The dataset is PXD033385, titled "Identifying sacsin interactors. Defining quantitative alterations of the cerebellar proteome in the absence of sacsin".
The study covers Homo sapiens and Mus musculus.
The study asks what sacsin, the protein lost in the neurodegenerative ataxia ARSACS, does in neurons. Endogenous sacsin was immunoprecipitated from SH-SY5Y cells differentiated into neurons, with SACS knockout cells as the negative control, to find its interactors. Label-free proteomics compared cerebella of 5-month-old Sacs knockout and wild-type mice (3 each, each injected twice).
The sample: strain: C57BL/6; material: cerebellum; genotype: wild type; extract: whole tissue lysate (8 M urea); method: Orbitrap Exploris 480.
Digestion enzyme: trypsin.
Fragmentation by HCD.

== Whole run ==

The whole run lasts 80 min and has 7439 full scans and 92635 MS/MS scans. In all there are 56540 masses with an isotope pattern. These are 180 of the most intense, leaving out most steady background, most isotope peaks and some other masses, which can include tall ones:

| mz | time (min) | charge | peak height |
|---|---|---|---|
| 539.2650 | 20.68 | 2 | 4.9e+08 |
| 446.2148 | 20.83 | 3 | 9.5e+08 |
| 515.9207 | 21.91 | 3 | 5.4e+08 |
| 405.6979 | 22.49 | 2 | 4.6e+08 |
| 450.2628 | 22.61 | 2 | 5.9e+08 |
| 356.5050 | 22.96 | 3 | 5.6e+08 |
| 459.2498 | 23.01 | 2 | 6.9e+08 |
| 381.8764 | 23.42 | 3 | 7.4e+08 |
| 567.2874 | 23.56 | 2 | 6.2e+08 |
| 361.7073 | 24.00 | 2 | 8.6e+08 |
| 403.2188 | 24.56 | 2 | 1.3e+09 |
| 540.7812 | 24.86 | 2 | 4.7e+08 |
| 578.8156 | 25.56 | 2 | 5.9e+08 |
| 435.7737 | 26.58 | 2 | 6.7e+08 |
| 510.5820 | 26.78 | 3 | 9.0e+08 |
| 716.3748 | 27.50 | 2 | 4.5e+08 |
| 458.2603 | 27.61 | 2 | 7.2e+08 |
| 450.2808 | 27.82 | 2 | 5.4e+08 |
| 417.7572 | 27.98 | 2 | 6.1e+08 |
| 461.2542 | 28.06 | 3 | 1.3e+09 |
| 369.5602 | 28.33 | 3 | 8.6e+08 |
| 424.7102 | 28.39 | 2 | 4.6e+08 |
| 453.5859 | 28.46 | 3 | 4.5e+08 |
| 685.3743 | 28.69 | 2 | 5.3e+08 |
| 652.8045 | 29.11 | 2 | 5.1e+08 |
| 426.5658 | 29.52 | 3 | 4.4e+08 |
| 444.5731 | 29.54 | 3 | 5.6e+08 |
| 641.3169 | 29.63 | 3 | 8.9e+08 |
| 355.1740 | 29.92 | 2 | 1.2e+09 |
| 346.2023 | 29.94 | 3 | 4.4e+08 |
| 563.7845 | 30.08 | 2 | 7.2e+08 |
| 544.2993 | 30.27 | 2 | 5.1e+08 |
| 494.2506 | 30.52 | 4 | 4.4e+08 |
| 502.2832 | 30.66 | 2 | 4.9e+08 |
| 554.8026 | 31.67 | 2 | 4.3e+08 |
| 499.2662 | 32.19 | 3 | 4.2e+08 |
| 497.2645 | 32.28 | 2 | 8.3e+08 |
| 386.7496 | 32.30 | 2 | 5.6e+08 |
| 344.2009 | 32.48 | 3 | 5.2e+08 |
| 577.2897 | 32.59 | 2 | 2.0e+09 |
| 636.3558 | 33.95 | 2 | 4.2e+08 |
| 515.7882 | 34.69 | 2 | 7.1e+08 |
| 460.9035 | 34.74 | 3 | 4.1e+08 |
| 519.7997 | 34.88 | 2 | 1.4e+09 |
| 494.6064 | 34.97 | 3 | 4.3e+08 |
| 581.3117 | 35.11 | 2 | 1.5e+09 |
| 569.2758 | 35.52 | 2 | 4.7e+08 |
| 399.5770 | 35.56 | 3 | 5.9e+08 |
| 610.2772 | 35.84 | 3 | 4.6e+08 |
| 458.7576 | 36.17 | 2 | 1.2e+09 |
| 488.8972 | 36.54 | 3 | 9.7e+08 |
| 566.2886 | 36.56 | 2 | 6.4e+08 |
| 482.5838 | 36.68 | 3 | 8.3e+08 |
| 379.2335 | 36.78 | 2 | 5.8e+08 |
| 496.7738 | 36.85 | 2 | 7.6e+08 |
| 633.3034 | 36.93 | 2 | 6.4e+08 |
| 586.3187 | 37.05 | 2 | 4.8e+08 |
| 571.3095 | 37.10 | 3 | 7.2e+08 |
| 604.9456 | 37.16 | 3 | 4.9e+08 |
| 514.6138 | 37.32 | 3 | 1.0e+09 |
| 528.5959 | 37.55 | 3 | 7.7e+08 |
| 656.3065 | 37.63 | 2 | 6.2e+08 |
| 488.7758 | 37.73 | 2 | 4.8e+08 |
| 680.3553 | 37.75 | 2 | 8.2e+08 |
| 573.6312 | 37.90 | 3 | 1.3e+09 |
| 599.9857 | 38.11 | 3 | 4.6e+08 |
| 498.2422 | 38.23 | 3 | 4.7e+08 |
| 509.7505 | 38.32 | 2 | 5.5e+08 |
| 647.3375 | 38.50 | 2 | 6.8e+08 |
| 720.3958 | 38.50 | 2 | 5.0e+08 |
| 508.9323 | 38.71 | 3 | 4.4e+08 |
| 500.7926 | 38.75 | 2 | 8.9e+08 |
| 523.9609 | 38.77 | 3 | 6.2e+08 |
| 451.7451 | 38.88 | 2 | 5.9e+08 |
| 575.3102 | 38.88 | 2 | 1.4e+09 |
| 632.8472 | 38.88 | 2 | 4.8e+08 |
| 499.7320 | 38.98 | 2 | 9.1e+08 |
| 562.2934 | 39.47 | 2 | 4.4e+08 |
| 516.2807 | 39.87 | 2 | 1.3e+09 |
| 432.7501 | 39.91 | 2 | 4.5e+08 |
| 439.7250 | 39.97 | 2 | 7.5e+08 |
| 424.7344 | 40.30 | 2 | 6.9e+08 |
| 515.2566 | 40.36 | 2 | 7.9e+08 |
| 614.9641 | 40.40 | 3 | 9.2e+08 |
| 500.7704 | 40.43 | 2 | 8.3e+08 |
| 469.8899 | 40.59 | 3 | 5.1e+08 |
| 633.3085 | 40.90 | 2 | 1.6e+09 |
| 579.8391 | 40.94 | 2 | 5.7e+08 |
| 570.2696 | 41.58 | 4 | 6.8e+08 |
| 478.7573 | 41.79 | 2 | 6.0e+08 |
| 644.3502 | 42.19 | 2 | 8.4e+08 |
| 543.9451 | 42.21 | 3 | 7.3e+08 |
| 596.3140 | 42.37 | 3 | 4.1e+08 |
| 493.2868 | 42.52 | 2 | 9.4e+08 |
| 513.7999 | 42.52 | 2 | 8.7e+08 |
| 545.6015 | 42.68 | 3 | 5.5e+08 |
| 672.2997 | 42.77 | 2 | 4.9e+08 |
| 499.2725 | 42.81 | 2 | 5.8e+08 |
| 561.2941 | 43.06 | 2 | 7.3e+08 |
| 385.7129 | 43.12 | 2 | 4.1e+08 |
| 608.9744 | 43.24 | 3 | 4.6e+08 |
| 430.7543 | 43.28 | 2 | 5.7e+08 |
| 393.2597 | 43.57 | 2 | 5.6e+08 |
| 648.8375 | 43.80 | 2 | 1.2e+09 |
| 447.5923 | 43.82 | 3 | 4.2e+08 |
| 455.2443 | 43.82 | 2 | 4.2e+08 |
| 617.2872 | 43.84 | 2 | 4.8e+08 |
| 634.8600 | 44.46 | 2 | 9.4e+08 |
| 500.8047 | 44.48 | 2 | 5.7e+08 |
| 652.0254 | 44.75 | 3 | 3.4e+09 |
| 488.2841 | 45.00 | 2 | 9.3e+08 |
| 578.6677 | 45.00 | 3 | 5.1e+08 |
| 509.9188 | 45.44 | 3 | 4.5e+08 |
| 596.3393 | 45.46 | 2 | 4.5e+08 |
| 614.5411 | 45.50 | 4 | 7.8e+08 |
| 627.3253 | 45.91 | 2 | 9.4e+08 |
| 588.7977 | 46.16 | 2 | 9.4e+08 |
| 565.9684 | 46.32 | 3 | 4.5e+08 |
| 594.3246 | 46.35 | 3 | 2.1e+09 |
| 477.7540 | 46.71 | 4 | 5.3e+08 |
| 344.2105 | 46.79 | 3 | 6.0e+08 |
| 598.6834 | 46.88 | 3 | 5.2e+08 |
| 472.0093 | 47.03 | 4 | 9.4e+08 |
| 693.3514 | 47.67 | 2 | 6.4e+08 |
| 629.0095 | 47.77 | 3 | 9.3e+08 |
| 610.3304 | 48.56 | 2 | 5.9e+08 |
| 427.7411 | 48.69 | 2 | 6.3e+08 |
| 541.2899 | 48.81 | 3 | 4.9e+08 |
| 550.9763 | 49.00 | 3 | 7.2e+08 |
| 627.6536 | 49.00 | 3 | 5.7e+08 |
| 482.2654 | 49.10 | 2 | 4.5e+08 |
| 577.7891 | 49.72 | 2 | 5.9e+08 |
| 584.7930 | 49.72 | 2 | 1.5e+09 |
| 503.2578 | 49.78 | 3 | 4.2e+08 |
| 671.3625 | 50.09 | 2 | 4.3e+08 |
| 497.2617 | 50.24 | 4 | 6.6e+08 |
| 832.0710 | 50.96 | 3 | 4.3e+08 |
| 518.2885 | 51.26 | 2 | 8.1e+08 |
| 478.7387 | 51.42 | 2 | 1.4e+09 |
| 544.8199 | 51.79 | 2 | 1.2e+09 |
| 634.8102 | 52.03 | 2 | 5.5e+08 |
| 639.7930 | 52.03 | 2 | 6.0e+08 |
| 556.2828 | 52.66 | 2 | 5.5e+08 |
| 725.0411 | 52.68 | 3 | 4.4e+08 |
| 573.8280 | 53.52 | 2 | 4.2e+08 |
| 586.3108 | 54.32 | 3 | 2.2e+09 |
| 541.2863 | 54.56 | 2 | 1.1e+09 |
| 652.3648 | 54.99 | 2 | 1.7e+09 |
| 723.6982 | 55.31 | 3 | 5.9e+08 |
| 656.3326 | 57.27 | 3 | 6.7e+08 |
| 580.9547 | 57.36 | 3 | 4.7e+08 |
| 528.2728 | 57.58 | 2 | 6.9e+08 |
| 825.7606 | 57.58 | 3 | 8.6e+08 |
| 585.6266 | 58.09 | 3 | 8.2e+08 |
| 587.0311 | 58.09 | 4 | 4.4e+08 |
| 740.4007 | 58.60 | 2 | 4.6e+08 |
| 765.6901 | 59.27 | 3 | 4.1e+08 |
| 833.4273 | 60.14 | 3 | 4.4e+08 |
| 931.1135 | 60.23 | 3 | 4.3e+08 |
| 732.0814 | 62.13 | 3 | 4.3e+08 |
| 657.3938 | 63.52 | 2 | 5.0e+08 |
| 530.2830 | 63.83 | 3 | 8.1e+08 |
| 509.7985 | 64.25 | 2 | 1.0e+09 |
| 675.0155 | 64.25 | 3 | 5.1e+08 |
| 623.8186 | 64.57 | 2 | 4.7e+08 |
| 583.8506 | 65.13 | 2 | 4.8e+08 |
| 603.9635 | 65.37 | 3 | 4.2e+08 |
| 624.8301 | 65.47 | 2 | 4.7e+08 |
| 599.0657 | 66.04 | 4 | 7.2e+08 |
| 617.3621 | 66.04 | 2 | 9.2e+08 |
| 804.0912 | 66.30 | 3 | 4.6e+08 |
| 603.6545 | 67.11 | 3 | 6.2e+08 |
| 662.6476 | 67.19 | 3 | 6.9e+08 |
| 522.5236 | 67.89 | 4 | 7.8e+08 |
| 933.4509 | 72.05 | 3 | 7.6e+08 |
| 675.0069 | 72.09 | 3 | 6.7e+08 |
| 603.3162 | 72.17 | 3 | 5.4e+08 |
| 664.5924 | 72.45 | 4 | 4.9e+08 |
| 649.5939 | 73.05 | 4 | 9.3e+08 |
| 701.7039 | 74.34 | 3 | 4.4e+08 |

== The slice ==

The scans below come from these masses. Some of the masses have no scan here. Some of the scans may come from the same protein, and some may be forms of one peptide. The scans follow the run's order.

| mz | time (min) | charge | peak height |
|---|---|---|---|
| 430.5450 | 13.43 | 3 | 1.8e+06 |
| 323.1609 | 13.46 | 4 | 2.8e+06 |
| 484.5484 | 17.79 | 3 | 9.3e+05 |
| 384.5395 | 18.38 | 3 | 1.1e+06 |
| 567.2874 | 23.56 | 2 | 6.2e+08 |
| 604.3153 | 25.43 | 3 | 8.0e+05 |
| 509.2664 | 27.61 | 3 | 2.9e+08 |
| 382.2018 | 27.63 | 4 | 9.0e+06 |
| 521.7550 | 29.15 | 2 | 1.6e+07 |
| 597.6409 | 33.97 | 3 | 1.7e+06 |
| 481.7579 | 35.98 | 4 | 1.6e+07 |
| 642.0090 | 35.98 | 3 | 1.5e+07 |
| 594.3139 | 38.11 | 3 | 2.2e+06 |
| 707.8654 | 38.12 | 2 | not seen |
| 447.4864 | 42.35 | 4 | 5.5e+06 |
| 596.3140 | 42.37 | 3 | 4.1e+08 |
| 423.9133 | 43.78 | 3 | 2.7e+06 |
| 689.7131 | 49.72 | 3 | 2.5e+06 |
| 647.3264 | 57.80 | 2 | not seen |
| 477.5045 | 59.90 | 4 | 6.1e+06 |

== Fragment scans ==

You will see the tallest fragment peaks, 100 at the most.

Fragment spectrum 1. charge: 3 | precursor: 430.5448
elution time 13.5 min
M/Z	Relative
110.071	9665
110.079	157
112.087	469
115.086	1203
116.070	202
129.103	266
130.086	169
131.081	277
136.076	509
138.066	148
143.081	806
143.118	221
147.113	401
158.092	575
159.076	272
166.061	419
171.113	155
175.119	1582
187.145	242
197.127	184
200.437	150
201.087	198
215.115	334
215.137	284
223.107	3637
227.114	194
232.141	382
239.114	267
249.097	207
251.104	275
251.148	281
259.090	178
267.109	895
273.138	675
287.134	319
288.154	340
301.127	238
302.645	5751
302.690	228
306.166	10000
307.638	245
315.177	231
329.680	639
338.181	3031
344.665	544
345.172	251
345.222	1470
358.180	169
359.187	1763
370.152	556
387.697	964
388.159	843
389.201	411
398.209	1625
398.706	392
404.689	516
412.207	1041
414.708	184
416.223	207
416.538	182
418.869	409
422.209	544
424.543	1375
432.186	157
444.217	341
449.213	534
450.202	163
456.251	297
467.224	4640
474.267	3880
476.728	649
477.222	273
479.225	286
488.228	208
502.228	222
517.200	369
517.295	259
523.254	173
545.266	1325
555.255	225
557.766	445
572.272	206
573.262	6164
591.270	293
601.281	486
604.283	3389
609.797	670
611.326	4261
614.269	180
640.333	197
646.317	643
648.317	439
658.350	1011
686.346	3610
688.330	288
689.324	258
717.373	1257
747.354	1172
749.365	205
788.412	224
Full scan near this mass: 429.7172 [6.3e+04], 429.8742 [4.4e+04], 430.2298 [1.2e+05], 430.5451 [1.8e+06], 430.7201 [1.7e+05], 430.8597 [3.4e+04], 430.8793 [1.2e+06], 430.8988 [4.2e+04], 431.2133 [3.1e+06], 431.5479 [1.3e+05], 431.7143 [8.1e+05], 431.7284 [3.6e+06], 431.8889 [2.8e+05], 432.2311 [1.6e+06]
Ranking:
1. ASREEIHEYR (confident)
Protein: Alpha-internexin (Ina, P46660)
Matched peaks:
ion	m/z
H immonium	110.071
R-NH3 immonium	112.087
a2	131.081
Y immonium	136.076
b3++	158.092
b2	159.076
y1	175.119
HE-CO internal	239.114
HE-H2O internal	249.097
IH internal	251.148
EE internal	259.090
HE internal	267.109
b5++	287.134
y4++	302.645
b3	315.177
y2	338.181
y5++	359.187
b7++	412.207
a4	416.223
prec-H2O+++	424.543
b4	444.217
y3-H2O	449.213
y3-NH3	450.202
y3	467.224
b8++	476.728
y7-H2O++	479.225
y7++	488.228
SREE internal	502.228
a5	545.266
b5-H2O	555.255
y8-NH3++	557.766
b5	573.262
y9-NH3++	601.281
y4	604.283
y9++	609.797
a6	658.350
b6	686.346
y5	717.373

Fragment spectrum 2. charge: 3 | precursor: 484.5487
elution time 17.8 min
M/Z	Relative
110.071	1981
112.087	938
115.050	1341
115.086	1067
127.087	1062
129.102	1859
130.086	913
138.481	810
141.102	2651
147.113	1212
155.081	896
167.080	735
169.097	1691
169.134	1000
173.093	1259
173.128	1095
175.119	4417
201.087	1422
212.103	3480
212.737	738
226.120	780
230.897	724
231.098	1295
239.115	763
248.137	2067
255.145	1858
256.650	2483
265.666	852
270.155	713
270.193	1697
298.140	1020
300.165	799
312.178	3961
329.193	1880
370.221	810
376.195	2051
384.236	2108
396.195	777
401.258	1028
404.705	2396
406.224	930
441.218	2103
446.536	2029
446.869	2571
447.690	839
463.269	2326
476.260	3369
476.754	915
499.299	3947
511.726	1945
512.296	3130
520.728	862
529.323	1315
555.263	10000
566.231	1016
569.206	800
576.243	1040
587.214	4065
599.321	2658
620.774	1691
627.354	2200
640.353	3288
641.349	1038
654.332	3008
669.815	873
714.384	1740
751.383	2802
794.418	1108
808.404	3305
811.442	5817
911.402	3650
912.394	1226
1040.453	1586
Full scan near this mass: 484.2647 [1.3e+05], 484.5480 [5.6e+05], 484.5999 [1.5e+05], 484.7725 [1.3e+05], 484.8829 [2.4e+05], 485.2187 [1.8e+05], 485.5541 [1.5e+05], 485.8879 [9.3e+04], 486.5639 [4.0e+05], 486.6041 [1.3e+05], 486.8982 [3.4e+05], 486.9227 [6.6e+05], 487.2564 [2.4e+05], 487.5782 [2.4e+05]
Ranking:
1. GGPAEECGPVNEHR (confident)
Protein: Metabotropic glutamate receptor 2 (Grm2, Q14BI2)
Matched peaks:
ion	m/z
H immonium	110.071
R-NH3 immonium	112.087
b2	115.050
y1	175.119
b3	212.103
GPA internal	226.120
PAE internal	298.140
y2	312.178
y6++	376.195
y7-NH3++	396.195
y7++	404.705
y3	441.218
y12+++	446.536
y12+++ isotope	446.869
y8-NH3++	447.690
y9-H2O++	511.726
y9++	520.728
y4	555.263
y10-H2O++	576.243
PAEECG internal	587.214
y11++	620.774
y5	654.332
y6	751.383
y7	808.404
y8	911.402
y9	1040.453

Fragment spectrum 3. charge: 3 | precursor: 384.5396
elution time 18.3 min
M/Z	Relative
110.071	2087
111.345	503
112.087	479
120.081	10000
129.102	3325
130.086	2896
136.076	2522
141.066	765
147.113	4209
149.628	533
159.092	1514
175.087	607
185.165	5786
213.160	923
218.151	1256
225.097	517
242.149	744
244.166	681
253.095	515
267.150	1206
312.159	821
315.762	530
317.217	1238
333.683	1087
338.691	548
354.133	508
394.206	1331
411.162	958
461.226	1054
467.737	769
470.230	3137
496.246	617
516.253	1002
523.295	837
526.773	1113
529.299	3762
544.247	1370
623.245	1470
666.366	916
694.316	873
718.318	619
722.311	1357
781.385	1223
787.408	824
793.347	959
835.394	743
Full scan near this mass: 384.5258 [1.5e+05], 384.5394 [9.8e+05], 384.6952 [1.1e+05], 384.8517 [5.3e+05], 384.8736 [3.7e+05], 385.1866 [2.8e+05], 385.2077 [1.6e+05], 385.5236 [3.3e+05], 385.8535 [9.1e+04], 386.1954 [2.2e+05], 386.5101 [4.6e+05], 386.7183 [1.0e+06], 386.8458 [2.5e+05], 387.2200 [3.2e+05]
Ranking:
1. VLGTDHPDVAK (confident)
Protein: Kinesin light chain 4 (Klc4, Q9DBS5)
Matched peaks:
ion	m/z
H immonium	110.071
y1-H2O	129.102
y1-NH3	130.086
y1	147.113
a2	185.165
b2	213.160
y2	218.151
DH-CO internal	225.097
DH internal	253.095
b6++	312.159
y3	317.217
y6++	333.683
GTDH internal	411.162
y9-H2O++	461.226
b9++	467.737
y9++	470.230
y10++	526.773
y5	529.299
y6	666.366
y7	781.385
b8	835.394

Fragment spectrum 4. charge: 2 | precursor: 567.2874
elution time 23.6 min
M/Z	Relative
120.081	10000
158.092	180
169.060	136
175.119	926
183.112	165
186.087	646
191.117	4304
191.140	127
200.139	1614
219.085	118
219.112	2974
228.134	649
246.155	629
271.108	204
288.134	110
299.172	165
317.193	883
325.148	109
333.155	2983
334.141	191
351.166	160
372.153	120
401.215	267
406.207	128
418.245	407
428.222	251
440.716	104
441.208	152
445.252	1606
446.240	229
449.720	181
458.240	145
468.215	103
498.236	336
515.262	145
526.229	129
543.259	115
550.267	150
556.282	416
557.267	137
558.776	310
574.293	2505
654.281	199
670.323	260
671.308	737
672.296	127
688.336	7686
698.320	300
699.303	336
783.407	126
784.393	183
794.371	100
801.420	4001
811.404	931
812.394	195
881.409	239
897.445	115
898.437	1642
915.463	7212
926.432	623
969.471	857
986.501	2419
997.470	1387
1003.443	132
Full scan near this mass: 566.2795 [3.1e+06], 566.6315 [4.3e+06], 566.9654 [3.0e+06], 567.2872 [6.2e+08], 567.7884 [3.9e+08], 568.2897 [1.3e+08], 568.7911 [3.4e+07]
Ranking:
1. FANLNEQAAR (confident)
Protein: Alpha-internexin (Ina, P46660)
Matched peaks:
ion	m/z
F immonium	120.081
y1-NH3	158.092
y1	175.119
AN internal	186.087
a2	191.117
NL-CO internal	200.139
b2	219.112
NL internal	228.134
y2	246.155
ANL internal	299.172
y3	317.193
b3	333.155
NEQ internal	372.153
y7++	401.215
a4	418.245
y4	445.252
b4	446.240
y8-NH3++	449.720
b5-NH3	543.259
y5-H2O	556.282
y5-NH3	557.267
prec-NH3++	558.776
y5	574.293
y6-H2O	670.323
b6-H2O	671.308
b6-NH3	672.296
y6	688.336
y7-H2O	783.407
y7-NH3	784.393
y7	801.420
y8-H2O	897.445
y8-NH3	898.437
y8	915.463
y9-NH3	969.471
y9	986.501

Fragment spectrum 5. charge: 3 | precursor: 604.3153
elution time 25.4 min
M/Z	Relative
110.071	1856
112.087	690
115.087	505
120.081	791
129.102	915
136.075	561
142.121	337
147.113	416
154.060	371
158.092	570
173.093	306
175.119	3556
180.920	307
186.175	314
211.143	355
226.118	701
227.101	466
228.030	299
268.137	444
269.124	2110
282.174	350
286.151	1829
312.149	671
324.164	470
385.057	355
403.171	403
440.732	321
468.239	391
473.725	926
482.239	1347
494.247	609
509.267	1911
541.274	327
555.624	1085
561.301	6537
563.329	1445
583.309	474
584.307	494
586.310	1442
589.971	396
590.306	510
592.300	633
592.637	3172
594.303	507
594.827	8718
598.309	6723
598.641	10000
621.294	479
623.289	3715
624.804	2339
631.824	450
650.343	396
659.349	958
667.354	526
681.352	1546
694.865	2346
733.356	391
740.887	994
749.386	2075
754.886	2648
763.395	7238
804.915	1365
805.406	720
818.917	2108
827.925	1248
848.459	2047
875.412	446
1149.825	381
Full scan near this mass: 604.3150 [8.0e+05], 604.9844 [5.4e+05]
Ranking:
1. Q[+0.9840]RHAEPSRVGELFQR (confident)
Protein: Alpha-internexin (Ina, P46660)
Matched peaks:
ion	m/z
H immonium	110.071
R-NH3 immonium	112.087
F immonium	120.081
y1-NH3	158.092
y1	175.119
EP internal	227.101
b2-H2O	268.137
b2-NH3	269.124
y4++	282.174
b2	286.151
b5++	312.149
b8-NH3++	473.725
b8++	482.239
b4	494.247
y13+++	509.267
y14+++	561.301
y4	563.329
y10-NH3++	586.310
y10++	594.827
prec-H2O+++	598.309
prec-NH3+++	598.641
b5	623.289
b11++	624.804
y11-H2O++	650.343
y11++	659.349
b12++	681.352
y12++	694.865
y6	749.386
b13++	754.886
y13++	763.395
b14++	818.917
y7	848.459

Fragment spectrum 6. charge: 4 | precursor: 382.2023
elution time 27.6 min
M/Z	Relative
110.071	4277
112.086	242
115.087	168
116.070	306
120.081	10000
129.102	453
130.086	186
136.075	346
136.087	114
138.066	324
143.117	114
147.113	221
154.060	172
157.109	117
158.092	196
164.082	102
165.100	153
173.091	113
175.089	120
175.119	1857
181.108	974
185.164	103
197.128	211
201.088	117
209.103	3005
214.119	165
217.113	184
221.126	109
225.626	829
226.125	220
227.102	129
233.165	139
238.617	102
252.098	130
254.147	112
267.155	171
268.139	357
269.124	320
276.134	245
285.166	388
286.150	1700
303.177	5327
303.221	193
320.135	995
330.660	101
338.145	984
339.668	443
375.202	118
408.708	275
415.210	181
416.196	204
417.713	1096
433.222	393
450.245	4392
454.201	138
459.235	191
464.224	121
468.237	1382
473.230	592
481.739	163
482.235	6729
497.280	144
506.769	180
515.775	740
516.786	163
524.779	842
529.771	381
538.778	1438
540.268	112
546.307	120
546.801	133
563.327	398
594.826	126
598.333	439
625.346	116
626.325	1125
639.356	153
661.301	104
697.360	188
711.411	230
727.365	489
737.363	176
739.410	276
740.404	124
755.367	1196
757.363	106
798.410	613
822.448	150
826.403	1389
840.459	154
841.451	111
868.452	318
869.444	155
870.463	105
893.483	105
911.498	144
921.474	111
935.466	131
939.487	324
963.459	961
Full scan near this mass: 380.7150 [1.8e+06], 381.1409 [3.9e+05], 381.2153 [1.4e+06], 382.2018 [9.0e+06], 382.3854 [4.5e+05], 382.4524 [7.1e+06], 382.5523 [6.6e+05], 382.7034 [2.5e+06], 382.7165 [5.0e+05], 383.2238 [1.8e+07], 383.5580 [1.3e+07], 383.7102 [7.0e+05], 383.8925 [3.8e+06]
Relative to scan 5, the neutral mass is about 285.14 Da lighter. Shared peaks include scan 5's y1, y4 and y10++. Shifted by that mass, divided by the ion's charge: scan 5's b4 to 209.103 (b2 here), b5 to 338.145 (b3 here), b8++ to 339.668 (b6++ here), b11++ to 482.235 (b9++ here), b12++ to 538.778 (b10++ here).
Ranking:
1. HAEPSRVGELFQR (confident)
Protein: Alpha-internexin (Ina, P46660)
Matched peaks:
ion	m/z
H immonium	110.071
R-NH3 immonium	112.086
F immonium	120.081
y1-H2O	157.109
y1-NH3	158.092
AE-CO internal	173.091
y1	175.119
a2	181.108
AE internal	201.088
b2	209.103
y3-NH3++	217.113
y3++	225.626
EP internal	227.102
FQ internal	276.134
y2-H2O	285.166
y2-NH3	286.150
y2	303.177
b3-H2O	320.135
b6-H2O++	330.660
b3	338.145
b6++	339.668
y6++	375.202
b8-H2O++	408.708
b8++	417.713
y3-NH3	433.222
y3	450.245
b9-H2O++	473.230
b9++	482.235
PSRVG internal	497.280
b10-H2O++	529.771
b10++	538.778
y4	563.327
y10++	594.826
PSRVGE internal	626.325
b6-NH3	661.301
a9	935.466
b9	963.459

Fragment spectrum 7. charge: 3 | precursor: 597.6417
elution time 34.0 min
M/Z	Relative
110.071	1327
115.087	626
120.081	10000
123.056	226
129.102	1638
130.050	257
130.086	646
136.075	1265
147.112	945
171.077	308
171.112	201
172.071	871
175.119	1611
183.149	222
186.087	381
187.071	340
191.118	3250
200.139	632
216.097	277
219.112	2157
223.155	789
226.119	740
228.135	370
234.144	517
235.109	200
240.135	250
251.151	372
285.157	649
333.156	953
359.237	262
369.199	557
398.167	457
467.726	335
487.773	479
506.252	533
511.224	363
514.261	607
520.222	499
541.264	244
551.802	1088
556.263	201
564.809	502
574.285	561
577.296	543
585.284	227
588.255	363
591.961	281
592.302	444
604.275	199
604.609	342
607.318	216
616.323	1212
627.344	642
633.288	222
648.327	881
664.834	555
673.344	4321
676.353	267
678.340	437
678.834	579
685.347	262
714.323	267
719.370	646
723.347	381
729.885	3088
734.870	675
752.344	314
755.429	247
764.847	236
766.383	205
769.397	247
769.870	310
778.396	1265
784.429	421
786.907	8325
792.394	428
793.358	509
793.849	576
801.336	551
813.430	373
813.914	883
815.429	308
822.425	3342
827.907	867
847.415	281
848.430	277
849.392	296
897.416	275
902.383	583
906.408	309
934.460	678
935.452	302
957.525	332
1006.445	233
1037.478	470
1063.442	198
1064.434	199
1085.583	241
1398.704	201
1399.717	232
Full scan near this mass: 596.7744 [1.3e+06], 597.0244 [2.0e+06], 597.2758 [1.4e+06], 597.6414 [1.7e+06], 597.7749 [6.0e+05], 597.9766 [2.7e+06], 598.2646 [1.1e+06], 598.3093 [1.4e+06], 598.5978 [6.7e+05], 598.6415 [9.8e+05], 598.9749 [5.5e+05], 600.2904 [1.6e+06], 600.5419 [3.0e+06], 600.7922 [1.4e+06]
Against scan 4, the neutral mass is about 657.34 Da heavier. Recurring here: that scan's b2, b3 and y1. Shifted by that mass, divided by the ion's charge: scan 4's y7++ to 729.885 (y13++ here).
Ranking:
1. FANLNEQAARSTEAIR (confident)
Protein: Alpha-internexin (Ina, P46660)
Matched peaks:
ion	m/z
F immonium	120.081
y1	175.119
AN internal	186.087
a2	191.118
NL-CO internal	200.139
b2	219.112
NL internal	228.135
b3	333.156
y3	359.237
y9++	487.773
y10++	551.802
prec-NH3+++	591.961
y11-H2O++	607.318
y11++	616.323
y12-NH3++	664.834
y12++	673.344
y13++	729.885
y14-NH3++	778.396
y14++	786.907
y15-NH3++	813.914
y7-NH3	815.429
y15++	822.425

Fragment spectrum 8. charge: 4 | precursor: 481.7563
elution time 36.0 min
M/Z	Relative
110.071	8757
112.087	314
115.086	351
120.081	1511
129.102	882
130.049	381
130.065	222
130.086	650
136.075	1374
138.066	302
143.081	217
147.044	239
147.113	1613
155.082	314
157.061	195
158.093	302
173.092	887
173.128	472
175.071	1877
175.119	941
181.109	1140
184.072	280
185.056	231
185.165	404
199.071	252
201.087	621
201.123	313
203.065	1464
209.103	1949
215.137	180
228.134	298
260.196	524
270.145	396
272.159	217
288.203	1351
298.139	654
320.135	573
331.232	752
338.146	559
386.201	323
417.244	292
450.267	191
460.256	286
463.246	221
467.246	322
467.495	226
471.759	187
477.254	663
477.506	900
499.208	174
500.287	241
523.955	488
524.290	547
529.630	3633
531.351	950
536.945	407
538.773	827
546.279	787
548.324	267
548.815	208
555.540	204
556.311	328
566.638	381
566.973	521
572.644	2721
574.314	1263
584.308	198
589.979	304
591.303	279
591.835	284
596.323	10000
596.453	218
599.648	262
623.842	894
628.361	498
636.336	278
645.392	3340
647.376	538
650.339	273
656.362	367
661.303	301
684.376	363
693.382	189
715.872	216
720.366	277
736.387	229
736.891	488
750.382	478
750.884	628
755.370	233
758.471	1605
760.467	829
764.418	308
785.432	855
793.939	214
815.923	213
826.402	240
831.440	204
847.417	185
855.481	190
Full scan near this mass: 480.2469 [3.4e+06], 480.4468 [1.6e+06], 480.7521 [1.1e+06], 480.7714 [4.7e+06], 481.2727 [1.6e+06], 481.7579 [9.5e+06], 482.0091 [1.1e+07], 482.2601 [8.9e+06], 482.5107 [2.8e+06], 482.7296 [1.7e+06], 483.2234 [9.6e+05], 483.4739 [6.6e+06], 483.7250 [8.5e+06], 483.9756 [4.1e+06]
Against scan 6, the neutral mass is about 398.22 Da heavier. Shared peaks include that scan's b2, b3, b10++ and y1. Shifted by that mass, divided by the ion's charge: scan 6's y6++ to 574.314 (y9++ here), y10++ to 793.939 (y13++ here).
Ranking:
1. HAEPSRVGELFQRELR (confident)
Protein: Alpha-internexin (Ina, P46660)
Matched peaks:
ion	m/z
H immonium	110.071
R-NH3 immonium	112.087
F immonium	120.081
y1-NH3	158.093
AE-CO internal	173.092
y1	175.119
a2	181.109
AE internal	201.087
b2	209.103
y2	288.203
AEP internal	298.139
b3-H2O	320.135
b3	338.146
y3	417.244
prec-H2O++++	477.254
prec-NH3++++	477.506
y13+++	529.630
b10++	538.773
b14+++	546.279
y14+++	572.644
y9++	574.314
y15+++	596.323
y10++	623.842
b6-NH3	661.303
y5-NH3	684.376
y11-NH3++	693.382
y13-NH3++	785.432
y13++	793.939
y6-NH3	831.440
Probably co-isolated: DSLNSIALK [z=2] - y1 147.113, b2 203.065, y2 260.196, y3 331.232, y5 531.351, y6 645.392, y7 758.471

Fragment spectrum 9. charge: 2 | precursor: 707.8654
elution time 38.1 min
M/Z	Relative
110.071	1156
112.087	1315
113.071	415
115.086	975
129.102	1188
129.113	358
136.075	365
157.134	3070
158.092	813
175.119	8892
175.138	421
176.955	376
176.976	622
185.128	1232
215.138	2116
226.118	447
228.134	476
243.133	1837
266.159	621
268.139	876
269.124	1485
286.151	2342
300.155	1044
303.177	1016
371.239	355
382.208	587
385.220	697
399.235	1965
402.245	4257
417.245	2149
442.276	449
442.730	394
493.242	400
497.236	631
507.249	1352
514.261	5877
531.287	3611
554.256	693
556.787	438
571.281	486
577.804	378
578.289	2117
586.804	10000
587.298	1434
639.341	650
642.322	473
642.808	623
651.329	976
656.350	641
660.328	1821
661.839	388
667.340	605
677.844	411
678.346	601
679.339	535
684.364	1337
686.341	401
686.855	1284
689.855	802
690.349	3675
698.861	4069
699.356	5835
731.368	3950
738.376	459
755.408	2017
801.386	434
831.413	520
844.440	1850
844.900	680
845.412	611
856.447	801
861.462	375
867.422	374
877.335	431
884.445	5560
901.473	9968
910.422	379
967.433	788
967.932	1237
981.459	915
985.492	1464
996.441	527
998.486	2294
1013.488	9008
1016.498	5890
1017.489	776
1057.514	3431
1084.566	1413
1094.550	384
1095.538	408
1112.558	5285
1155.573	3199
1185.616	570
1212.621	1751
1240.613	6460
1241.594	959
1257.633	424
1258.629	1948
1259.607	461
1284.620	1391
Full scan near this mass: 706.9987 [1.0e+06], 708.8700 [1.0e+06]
Ranking:
1. LERDGLAEEVQR (confident)
Protein: Alpha-internexin (Ina, P46660)
Matched peaks:
ion	m/z
R-NH3 immonium	112.087
R immonium	129.113
LA-CO internal	157.134
y1-NH3	158.092
y1	175.119
LA internal	185.128
a2	215.138
VQ internal	228.134
b2	243.133
y2-NH3	286.151
y2	303.177
a3	371.239
b3-NH3	382.208
y3-NH3	385.220
b3	399.235
y3	402.245
b8++	442.730
b4-NH3	497.236
b9++	507.249
b4	514.261
y4	531.287
b5-NH3	554.256
b10++	556.787
b5	571.281
y10-H2O++	577.804
y10-NH3++	578.289
y10++	586.804
y5-H2O	642.322
y11-NH3++	642.808
y11++	651.329
y5	660.328
b6-NH3	667.340
b6	684.364
prec-H2O++	698.861
prec-NH3++	699.356
y6	731.368
b7-NH3	738.376
b7	755.408
a8	856.447
b8-NH3	867.422
b8	884.445
y8	901.473
a9	985.492
y9-H2O	998.486
b9	1013.488
y9	1016.498
a10	1084.566
b10-H2O	1094.550
b10-NH3	1095.538
b10	1112.558
y10-NH3	1155.573
a11	1212.621
b11	1240.613
y11-NH3	1284.620

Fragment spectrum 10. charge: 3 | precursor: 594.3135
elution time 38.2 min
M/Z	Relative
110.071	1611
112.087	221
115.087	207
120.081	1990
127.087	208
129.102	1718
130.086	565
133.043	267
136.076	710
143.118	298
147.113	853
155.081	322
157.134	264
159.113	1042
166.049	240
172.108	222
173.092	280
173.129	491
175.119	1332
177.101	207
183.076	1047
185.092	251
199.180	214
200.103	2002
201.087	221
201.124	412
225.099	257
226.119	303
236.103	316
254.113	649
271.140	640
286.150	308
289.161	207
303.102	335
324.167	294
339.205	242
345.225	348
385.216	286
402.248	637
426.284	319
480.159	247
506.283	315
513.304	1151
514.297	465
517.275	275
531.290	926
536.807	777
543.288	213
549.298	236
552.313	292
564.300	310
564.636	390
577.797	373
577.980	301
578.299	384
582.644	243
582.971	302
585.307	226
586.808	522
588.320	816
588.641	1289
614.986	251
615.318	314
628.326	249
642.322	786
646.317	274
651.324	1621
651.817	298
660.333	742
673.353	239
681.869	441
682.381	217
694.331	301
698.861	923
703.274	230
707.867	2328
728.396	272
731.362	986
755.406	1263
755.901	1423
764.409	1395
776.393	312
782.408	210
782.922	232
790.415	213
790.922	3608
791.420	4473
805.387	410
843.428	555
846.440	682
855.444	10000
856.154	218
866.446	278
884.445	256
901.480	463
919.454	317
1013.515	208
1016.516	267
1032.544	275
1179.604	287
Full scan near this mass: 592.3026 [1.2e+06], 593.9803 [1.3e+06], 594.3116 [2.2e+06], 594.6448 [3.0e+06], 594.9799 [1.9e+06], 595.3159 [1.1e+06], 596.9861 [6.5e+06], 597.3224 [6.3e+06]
Ranking: none found

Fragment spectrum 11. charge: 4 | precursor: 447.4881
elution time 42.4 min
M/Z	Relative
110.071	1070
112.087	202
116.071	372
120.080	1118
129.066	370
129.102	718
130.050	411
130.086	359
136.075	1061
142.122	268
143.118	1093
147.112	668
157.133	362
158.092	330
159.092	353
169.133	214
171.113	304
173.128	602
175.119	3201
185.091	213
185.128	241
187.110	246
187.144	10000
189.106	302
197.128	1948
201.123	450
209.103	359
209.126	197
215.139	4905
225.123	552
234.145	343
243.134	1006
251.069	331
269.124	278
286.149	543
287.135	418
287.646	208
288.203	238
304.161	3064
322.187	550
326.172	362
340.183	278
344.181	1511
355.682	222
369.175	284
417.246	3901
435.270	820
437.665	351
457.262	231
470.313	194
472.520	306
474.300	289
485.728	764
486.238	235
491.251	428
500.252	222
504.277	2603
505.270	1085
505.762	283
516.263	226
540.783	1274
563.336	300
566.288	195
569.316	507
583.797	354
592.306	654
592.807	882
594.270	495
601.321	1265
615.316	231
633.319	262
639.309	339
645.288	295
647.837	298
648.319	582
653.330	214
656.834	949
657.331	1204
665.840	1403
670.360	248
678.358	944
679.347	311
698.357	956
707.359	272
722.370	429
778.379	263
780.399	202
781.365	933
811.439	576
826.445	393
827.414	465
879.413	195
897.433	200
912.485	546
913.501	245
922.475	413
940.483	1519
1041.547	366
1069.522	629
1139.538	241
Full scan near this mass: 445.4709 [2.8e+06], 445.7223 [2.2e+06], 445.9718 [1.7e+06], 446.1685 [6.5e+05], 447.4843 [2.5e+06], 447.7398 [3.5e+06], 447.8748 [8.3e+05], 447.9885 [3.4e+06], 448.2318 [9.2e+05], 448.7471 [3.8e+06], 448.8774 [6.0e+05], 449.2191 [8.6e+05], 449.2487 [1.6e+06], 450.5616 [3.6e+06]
Ranking:
1. TIEIEGLRGANESLER (confident)
Protein: Alpha-internexin (Ina, P46660)
Matched peaks:
ion	m/z
R-NH3 immonium	112.087
GA internal	129.066
GL-CO internal	143.118
y1-NH3	158.092
GL internal	171.113
SL-CO internal	173.128
y1	175.119
a2	187.144
b2-H2O	197.128
SL internal	201.123
y3++	209.126
b2	215.139
IE-H2O internal	225.123
IE internal	243.134
y2-H2O	286.149
y2-NH3	287.135
y2	304.161
b3-H2O	326.172
b3	344.181
y3	417.246
b4	457.262
y4	504.277
y9++	516.263
y11-H2O++	592.306
y11-NH3++	592.807
y11++	601.321
y5	633.319
y12-H2O++	656.834
y12-NH3++	657.331
y12++	665.840

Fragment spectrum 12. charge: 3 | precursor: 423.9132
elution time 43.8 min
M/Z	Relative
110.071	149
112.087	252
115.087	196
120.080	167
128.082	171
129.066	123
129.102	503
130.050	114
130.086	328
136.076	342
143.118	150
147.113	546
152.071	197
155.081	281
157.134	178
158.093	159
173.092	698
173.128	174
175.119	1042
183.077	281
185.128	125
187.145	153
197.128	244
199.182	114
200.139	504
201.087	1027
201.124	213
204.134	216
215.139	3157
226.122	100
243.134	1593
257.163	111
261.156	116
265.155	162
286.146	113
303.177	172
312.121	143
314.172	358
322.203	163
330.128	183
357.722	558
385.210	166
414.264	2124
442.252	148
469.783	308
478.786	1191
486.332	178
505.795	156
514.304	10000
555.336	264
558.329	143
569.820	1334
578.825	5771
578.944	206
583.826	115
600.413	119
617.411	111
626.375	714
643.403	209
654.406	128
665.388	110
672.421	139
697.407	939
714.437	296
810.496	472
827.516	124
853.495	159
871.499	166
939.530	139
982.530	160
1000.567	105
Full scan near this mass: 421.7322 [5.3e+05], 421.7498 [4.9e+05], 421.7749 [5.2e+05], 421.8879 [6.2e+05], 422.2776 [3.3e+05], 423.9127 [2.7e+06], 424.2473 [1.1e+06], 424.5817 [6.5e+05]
Ranking:
1. LEAELAALRQR (confident)
Protein: Alpha-internexin (Ina, P46660)
Matched peaks:
ion	m/z
R-NH3 immonium	112.087
LA-CO internal	157.134
y1-NH3	158.093
EA-CO internal	173.092
y1	175.119
EA-H2O internal	183.077
LA internal	185.128
EA internal	201.087
a2	215.139
b2	243.134
y2	303.177
EAE-H2O internal	312.121
b3	314.172
y5++	322.203
EAE internal	330.128
y6++	357.722
AELA internal	385.210
y7++	414.264
y3-NH3	442.252
y8-H2O++	469.783
y8++	478.786
y9-NH3++	505.795
y9++	514.304
y4-NH3	555.336
y10-H2O++	569.820
y10++	578.825
y5-NH3	626.375
y5	643.403
y6-NH3	697.407
y6	714.437
y7-NH3	810.496
y7	827.516
y8-NH3	939.530

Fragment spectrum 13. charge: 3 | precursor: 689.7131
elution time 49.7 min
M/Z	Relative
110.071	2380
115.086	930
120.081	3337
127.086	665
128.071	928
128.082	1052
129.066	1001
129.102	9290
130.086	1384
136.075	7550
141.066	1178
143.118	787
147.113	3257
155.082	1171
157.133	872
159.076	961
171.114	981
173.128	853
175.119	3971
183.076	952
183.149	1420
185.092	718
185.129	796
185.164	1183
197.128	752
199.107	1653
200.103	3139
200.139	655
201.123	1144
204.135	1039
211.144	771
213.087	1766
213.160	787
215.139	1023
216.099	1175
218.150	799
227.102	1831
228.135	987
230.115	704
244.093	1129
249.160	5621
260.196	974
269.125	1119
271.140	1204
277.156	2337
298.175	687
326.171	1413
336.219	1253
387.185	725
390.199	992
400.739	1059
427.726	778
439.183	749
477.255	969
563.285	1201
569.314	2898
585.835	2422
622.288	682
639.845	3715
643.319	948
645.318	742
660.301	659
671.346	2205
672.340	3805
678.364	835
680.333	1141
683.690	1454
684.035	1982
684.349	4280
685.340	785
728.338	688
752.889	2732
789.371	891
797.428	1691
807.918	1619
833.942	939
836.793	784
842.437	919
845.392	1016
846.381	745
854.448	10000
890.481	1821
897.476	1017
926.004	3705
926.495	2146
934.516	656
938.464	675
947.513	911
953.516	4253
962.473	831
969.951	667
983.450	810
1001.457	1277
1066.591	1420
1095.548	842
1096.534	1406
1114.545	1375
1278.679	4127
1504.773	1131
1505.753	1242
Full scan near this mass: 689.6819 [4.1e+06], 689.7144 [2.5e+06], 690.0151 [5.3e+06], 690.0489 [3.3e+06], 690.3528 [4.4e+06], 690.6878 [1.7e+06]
Ranking:
1. AQALLERDGLAEEVQRLR (probable)
Protein: Alpha-internexin (Ina, P46660)
Matched peaks:
ion	m/z
y1	175.119
b2-NH3	183.076
b2	200.103
b3	271.140
y5++	336.219
y6++	400.739
y10++	585.835
prec-NH3+++	684.035
y14-NH3++	833.942
b16++	890.481
b8	897.476
y16-NH3++	926.004
y16++	934.516
Probably co-isolated: YLGTQPEPDIVGLDSGHIR [z=3] - b2 277.156, b5 563.285, y5 569.314, y7 797.428, y8 854.448, y9 953.516, b9 1001.457, b10 1114.545, y12 1278.679, y14 1504.773

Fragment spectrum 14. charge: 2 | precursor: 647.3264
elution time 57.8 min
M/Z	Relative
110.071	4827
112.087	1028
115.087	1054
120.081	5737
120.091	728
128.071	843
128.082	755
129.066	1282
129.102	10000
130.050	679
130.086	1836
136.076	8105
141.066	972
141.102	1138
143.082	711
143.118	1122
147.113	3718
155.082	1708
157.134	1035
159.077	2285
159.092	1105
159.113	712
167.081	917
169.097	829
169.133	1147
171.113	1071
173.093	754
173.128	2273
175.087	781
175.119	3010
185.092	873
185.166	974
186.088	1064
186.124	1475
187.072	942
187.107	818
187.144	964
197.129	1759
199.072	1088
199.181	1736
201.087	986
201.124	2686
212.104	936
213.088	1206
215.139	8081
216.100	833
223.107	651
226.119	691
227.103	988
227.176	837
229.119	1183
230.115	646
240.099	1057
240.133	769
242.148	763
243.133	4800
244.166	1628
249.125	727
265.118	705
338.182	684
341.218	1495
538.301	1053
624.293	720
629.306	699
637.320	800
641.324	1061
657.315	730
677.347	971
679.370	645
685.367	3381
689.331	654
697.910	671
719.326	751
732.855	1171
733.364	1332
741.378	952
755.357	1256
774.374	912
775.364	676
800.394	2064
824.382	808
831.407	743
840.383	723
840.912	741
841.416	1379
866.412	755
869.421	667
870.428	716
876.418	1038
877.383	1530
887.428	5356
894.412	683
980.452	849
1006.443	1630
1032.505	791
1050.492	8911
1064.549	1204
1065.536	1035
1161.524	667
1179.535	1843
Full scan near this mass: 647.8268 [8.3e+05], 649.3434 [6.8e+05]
Ranking: unknown
Several fragments fit a peptide of similar m/z: LEYSDFSIRY [z=2] - b2 243.133, y2 338.182, y4 538.301, y5 685.367, y6 800.394, y7 887.428, y8 1050.492, y9 1179.535

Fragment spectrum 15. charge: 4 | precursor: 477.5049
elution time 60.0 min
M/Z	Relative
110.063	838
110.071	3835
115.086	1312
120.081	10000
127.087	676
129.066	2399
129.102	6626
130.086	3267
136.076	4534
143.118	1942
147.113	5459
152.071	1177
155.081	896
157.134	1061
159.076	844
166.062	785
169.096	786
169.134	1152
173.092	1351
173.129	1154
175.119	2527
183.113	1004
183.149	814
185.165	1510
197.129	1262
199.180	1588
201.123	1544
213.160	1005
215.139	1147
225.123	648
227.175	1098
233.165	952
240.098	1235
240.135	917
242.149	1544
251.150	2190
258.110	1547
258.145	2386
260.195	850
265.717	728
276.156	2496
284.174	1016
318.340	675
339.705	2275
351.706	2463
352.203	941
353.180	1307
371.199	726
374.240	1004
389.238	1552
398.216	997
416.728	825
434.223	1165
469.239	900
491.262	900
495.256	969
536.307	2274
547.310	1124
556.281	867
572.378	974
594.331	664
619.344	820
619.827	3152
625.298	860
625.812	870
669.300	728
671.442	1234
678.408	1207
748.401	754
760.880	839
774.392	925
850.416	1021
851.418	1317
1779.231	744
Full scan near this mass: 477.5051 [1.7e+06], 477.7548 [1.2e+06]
Ranking:
1. EQLQGLNDRFAVFIEK (confident)
Protein: Alpha-internexin (Ina, P46660)
Matched peaks:
ion	m/z
F immonium	120.081
y1-H2O	129.102
y1-NH3	130.086
y1	147.113
b2-H2O	240.098
b2	258.110
y2-H2O	258.145
y2	276.156
b3-H2O	353.180
b3	371.199
y3	389.238
y4	536.307
b5	556.281
y10++	619.827

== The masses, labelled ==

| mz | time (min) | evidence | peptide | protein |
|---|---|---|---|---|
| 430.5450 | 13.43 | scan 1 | ASREEIHEYR | Ina |
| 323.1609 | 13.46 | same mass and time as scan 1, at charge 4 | ASREEIHEYR | Ina |
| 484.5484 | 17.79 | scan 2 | GGPAEECGPVNEHR | Grm2 |
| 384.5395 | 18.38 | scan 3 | VLGTDHPDVAK | Klc4 |
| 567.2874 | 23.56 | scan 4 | FANLNEQAAR | Ina |
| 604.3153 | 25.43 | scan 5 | Q[+0.9840]RHAEPSRVGELFQR | Ina |
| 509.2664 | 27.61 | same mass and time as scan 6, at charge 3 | HAEPSRVGELFQR | Ina |
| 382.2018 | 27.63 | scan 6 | HAEPSRVGELFQR | Ina |
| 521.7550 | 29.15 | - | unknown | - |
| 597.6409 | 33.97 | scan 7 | FANLNEQAARSTEAIR | Ina |
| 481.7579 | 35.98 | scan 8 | HAEPSRVGELFQRELR | Ina |
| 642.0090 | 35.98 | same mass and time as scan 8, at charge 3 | HAEPSRVGELFQRELR | Ina |
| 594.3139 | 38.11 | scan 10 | unknown | - |
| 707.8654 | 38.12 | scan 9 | LERDGLAEEVQR | Ina |
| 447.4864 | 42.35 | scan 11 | TIEIEGLRGANESLER | Ina |
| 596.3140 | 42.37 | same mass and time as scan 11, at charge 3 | TIEIEGLRGANESLER | Ina |
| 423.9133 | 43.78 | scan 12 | LEAELAALRQR | Ina |
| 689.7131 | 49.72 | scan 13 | AQALLERDGLAEEVQRLR | Ina |
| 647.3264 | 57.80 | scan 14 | unknown | - |
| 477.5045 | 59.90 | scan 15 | EQLQGLNDRFAVFIEK | Ina |

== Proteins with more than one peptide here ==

- Scans 1, 4, 5, 6, 7, 8, 9, 11, 12, 13 and 15: 11 peptides of Alpha-internexin (Ina, P46660). These scans cover residues 96-111, 122-148, 162-179, 291-316 and 323-338 of its 501 residues.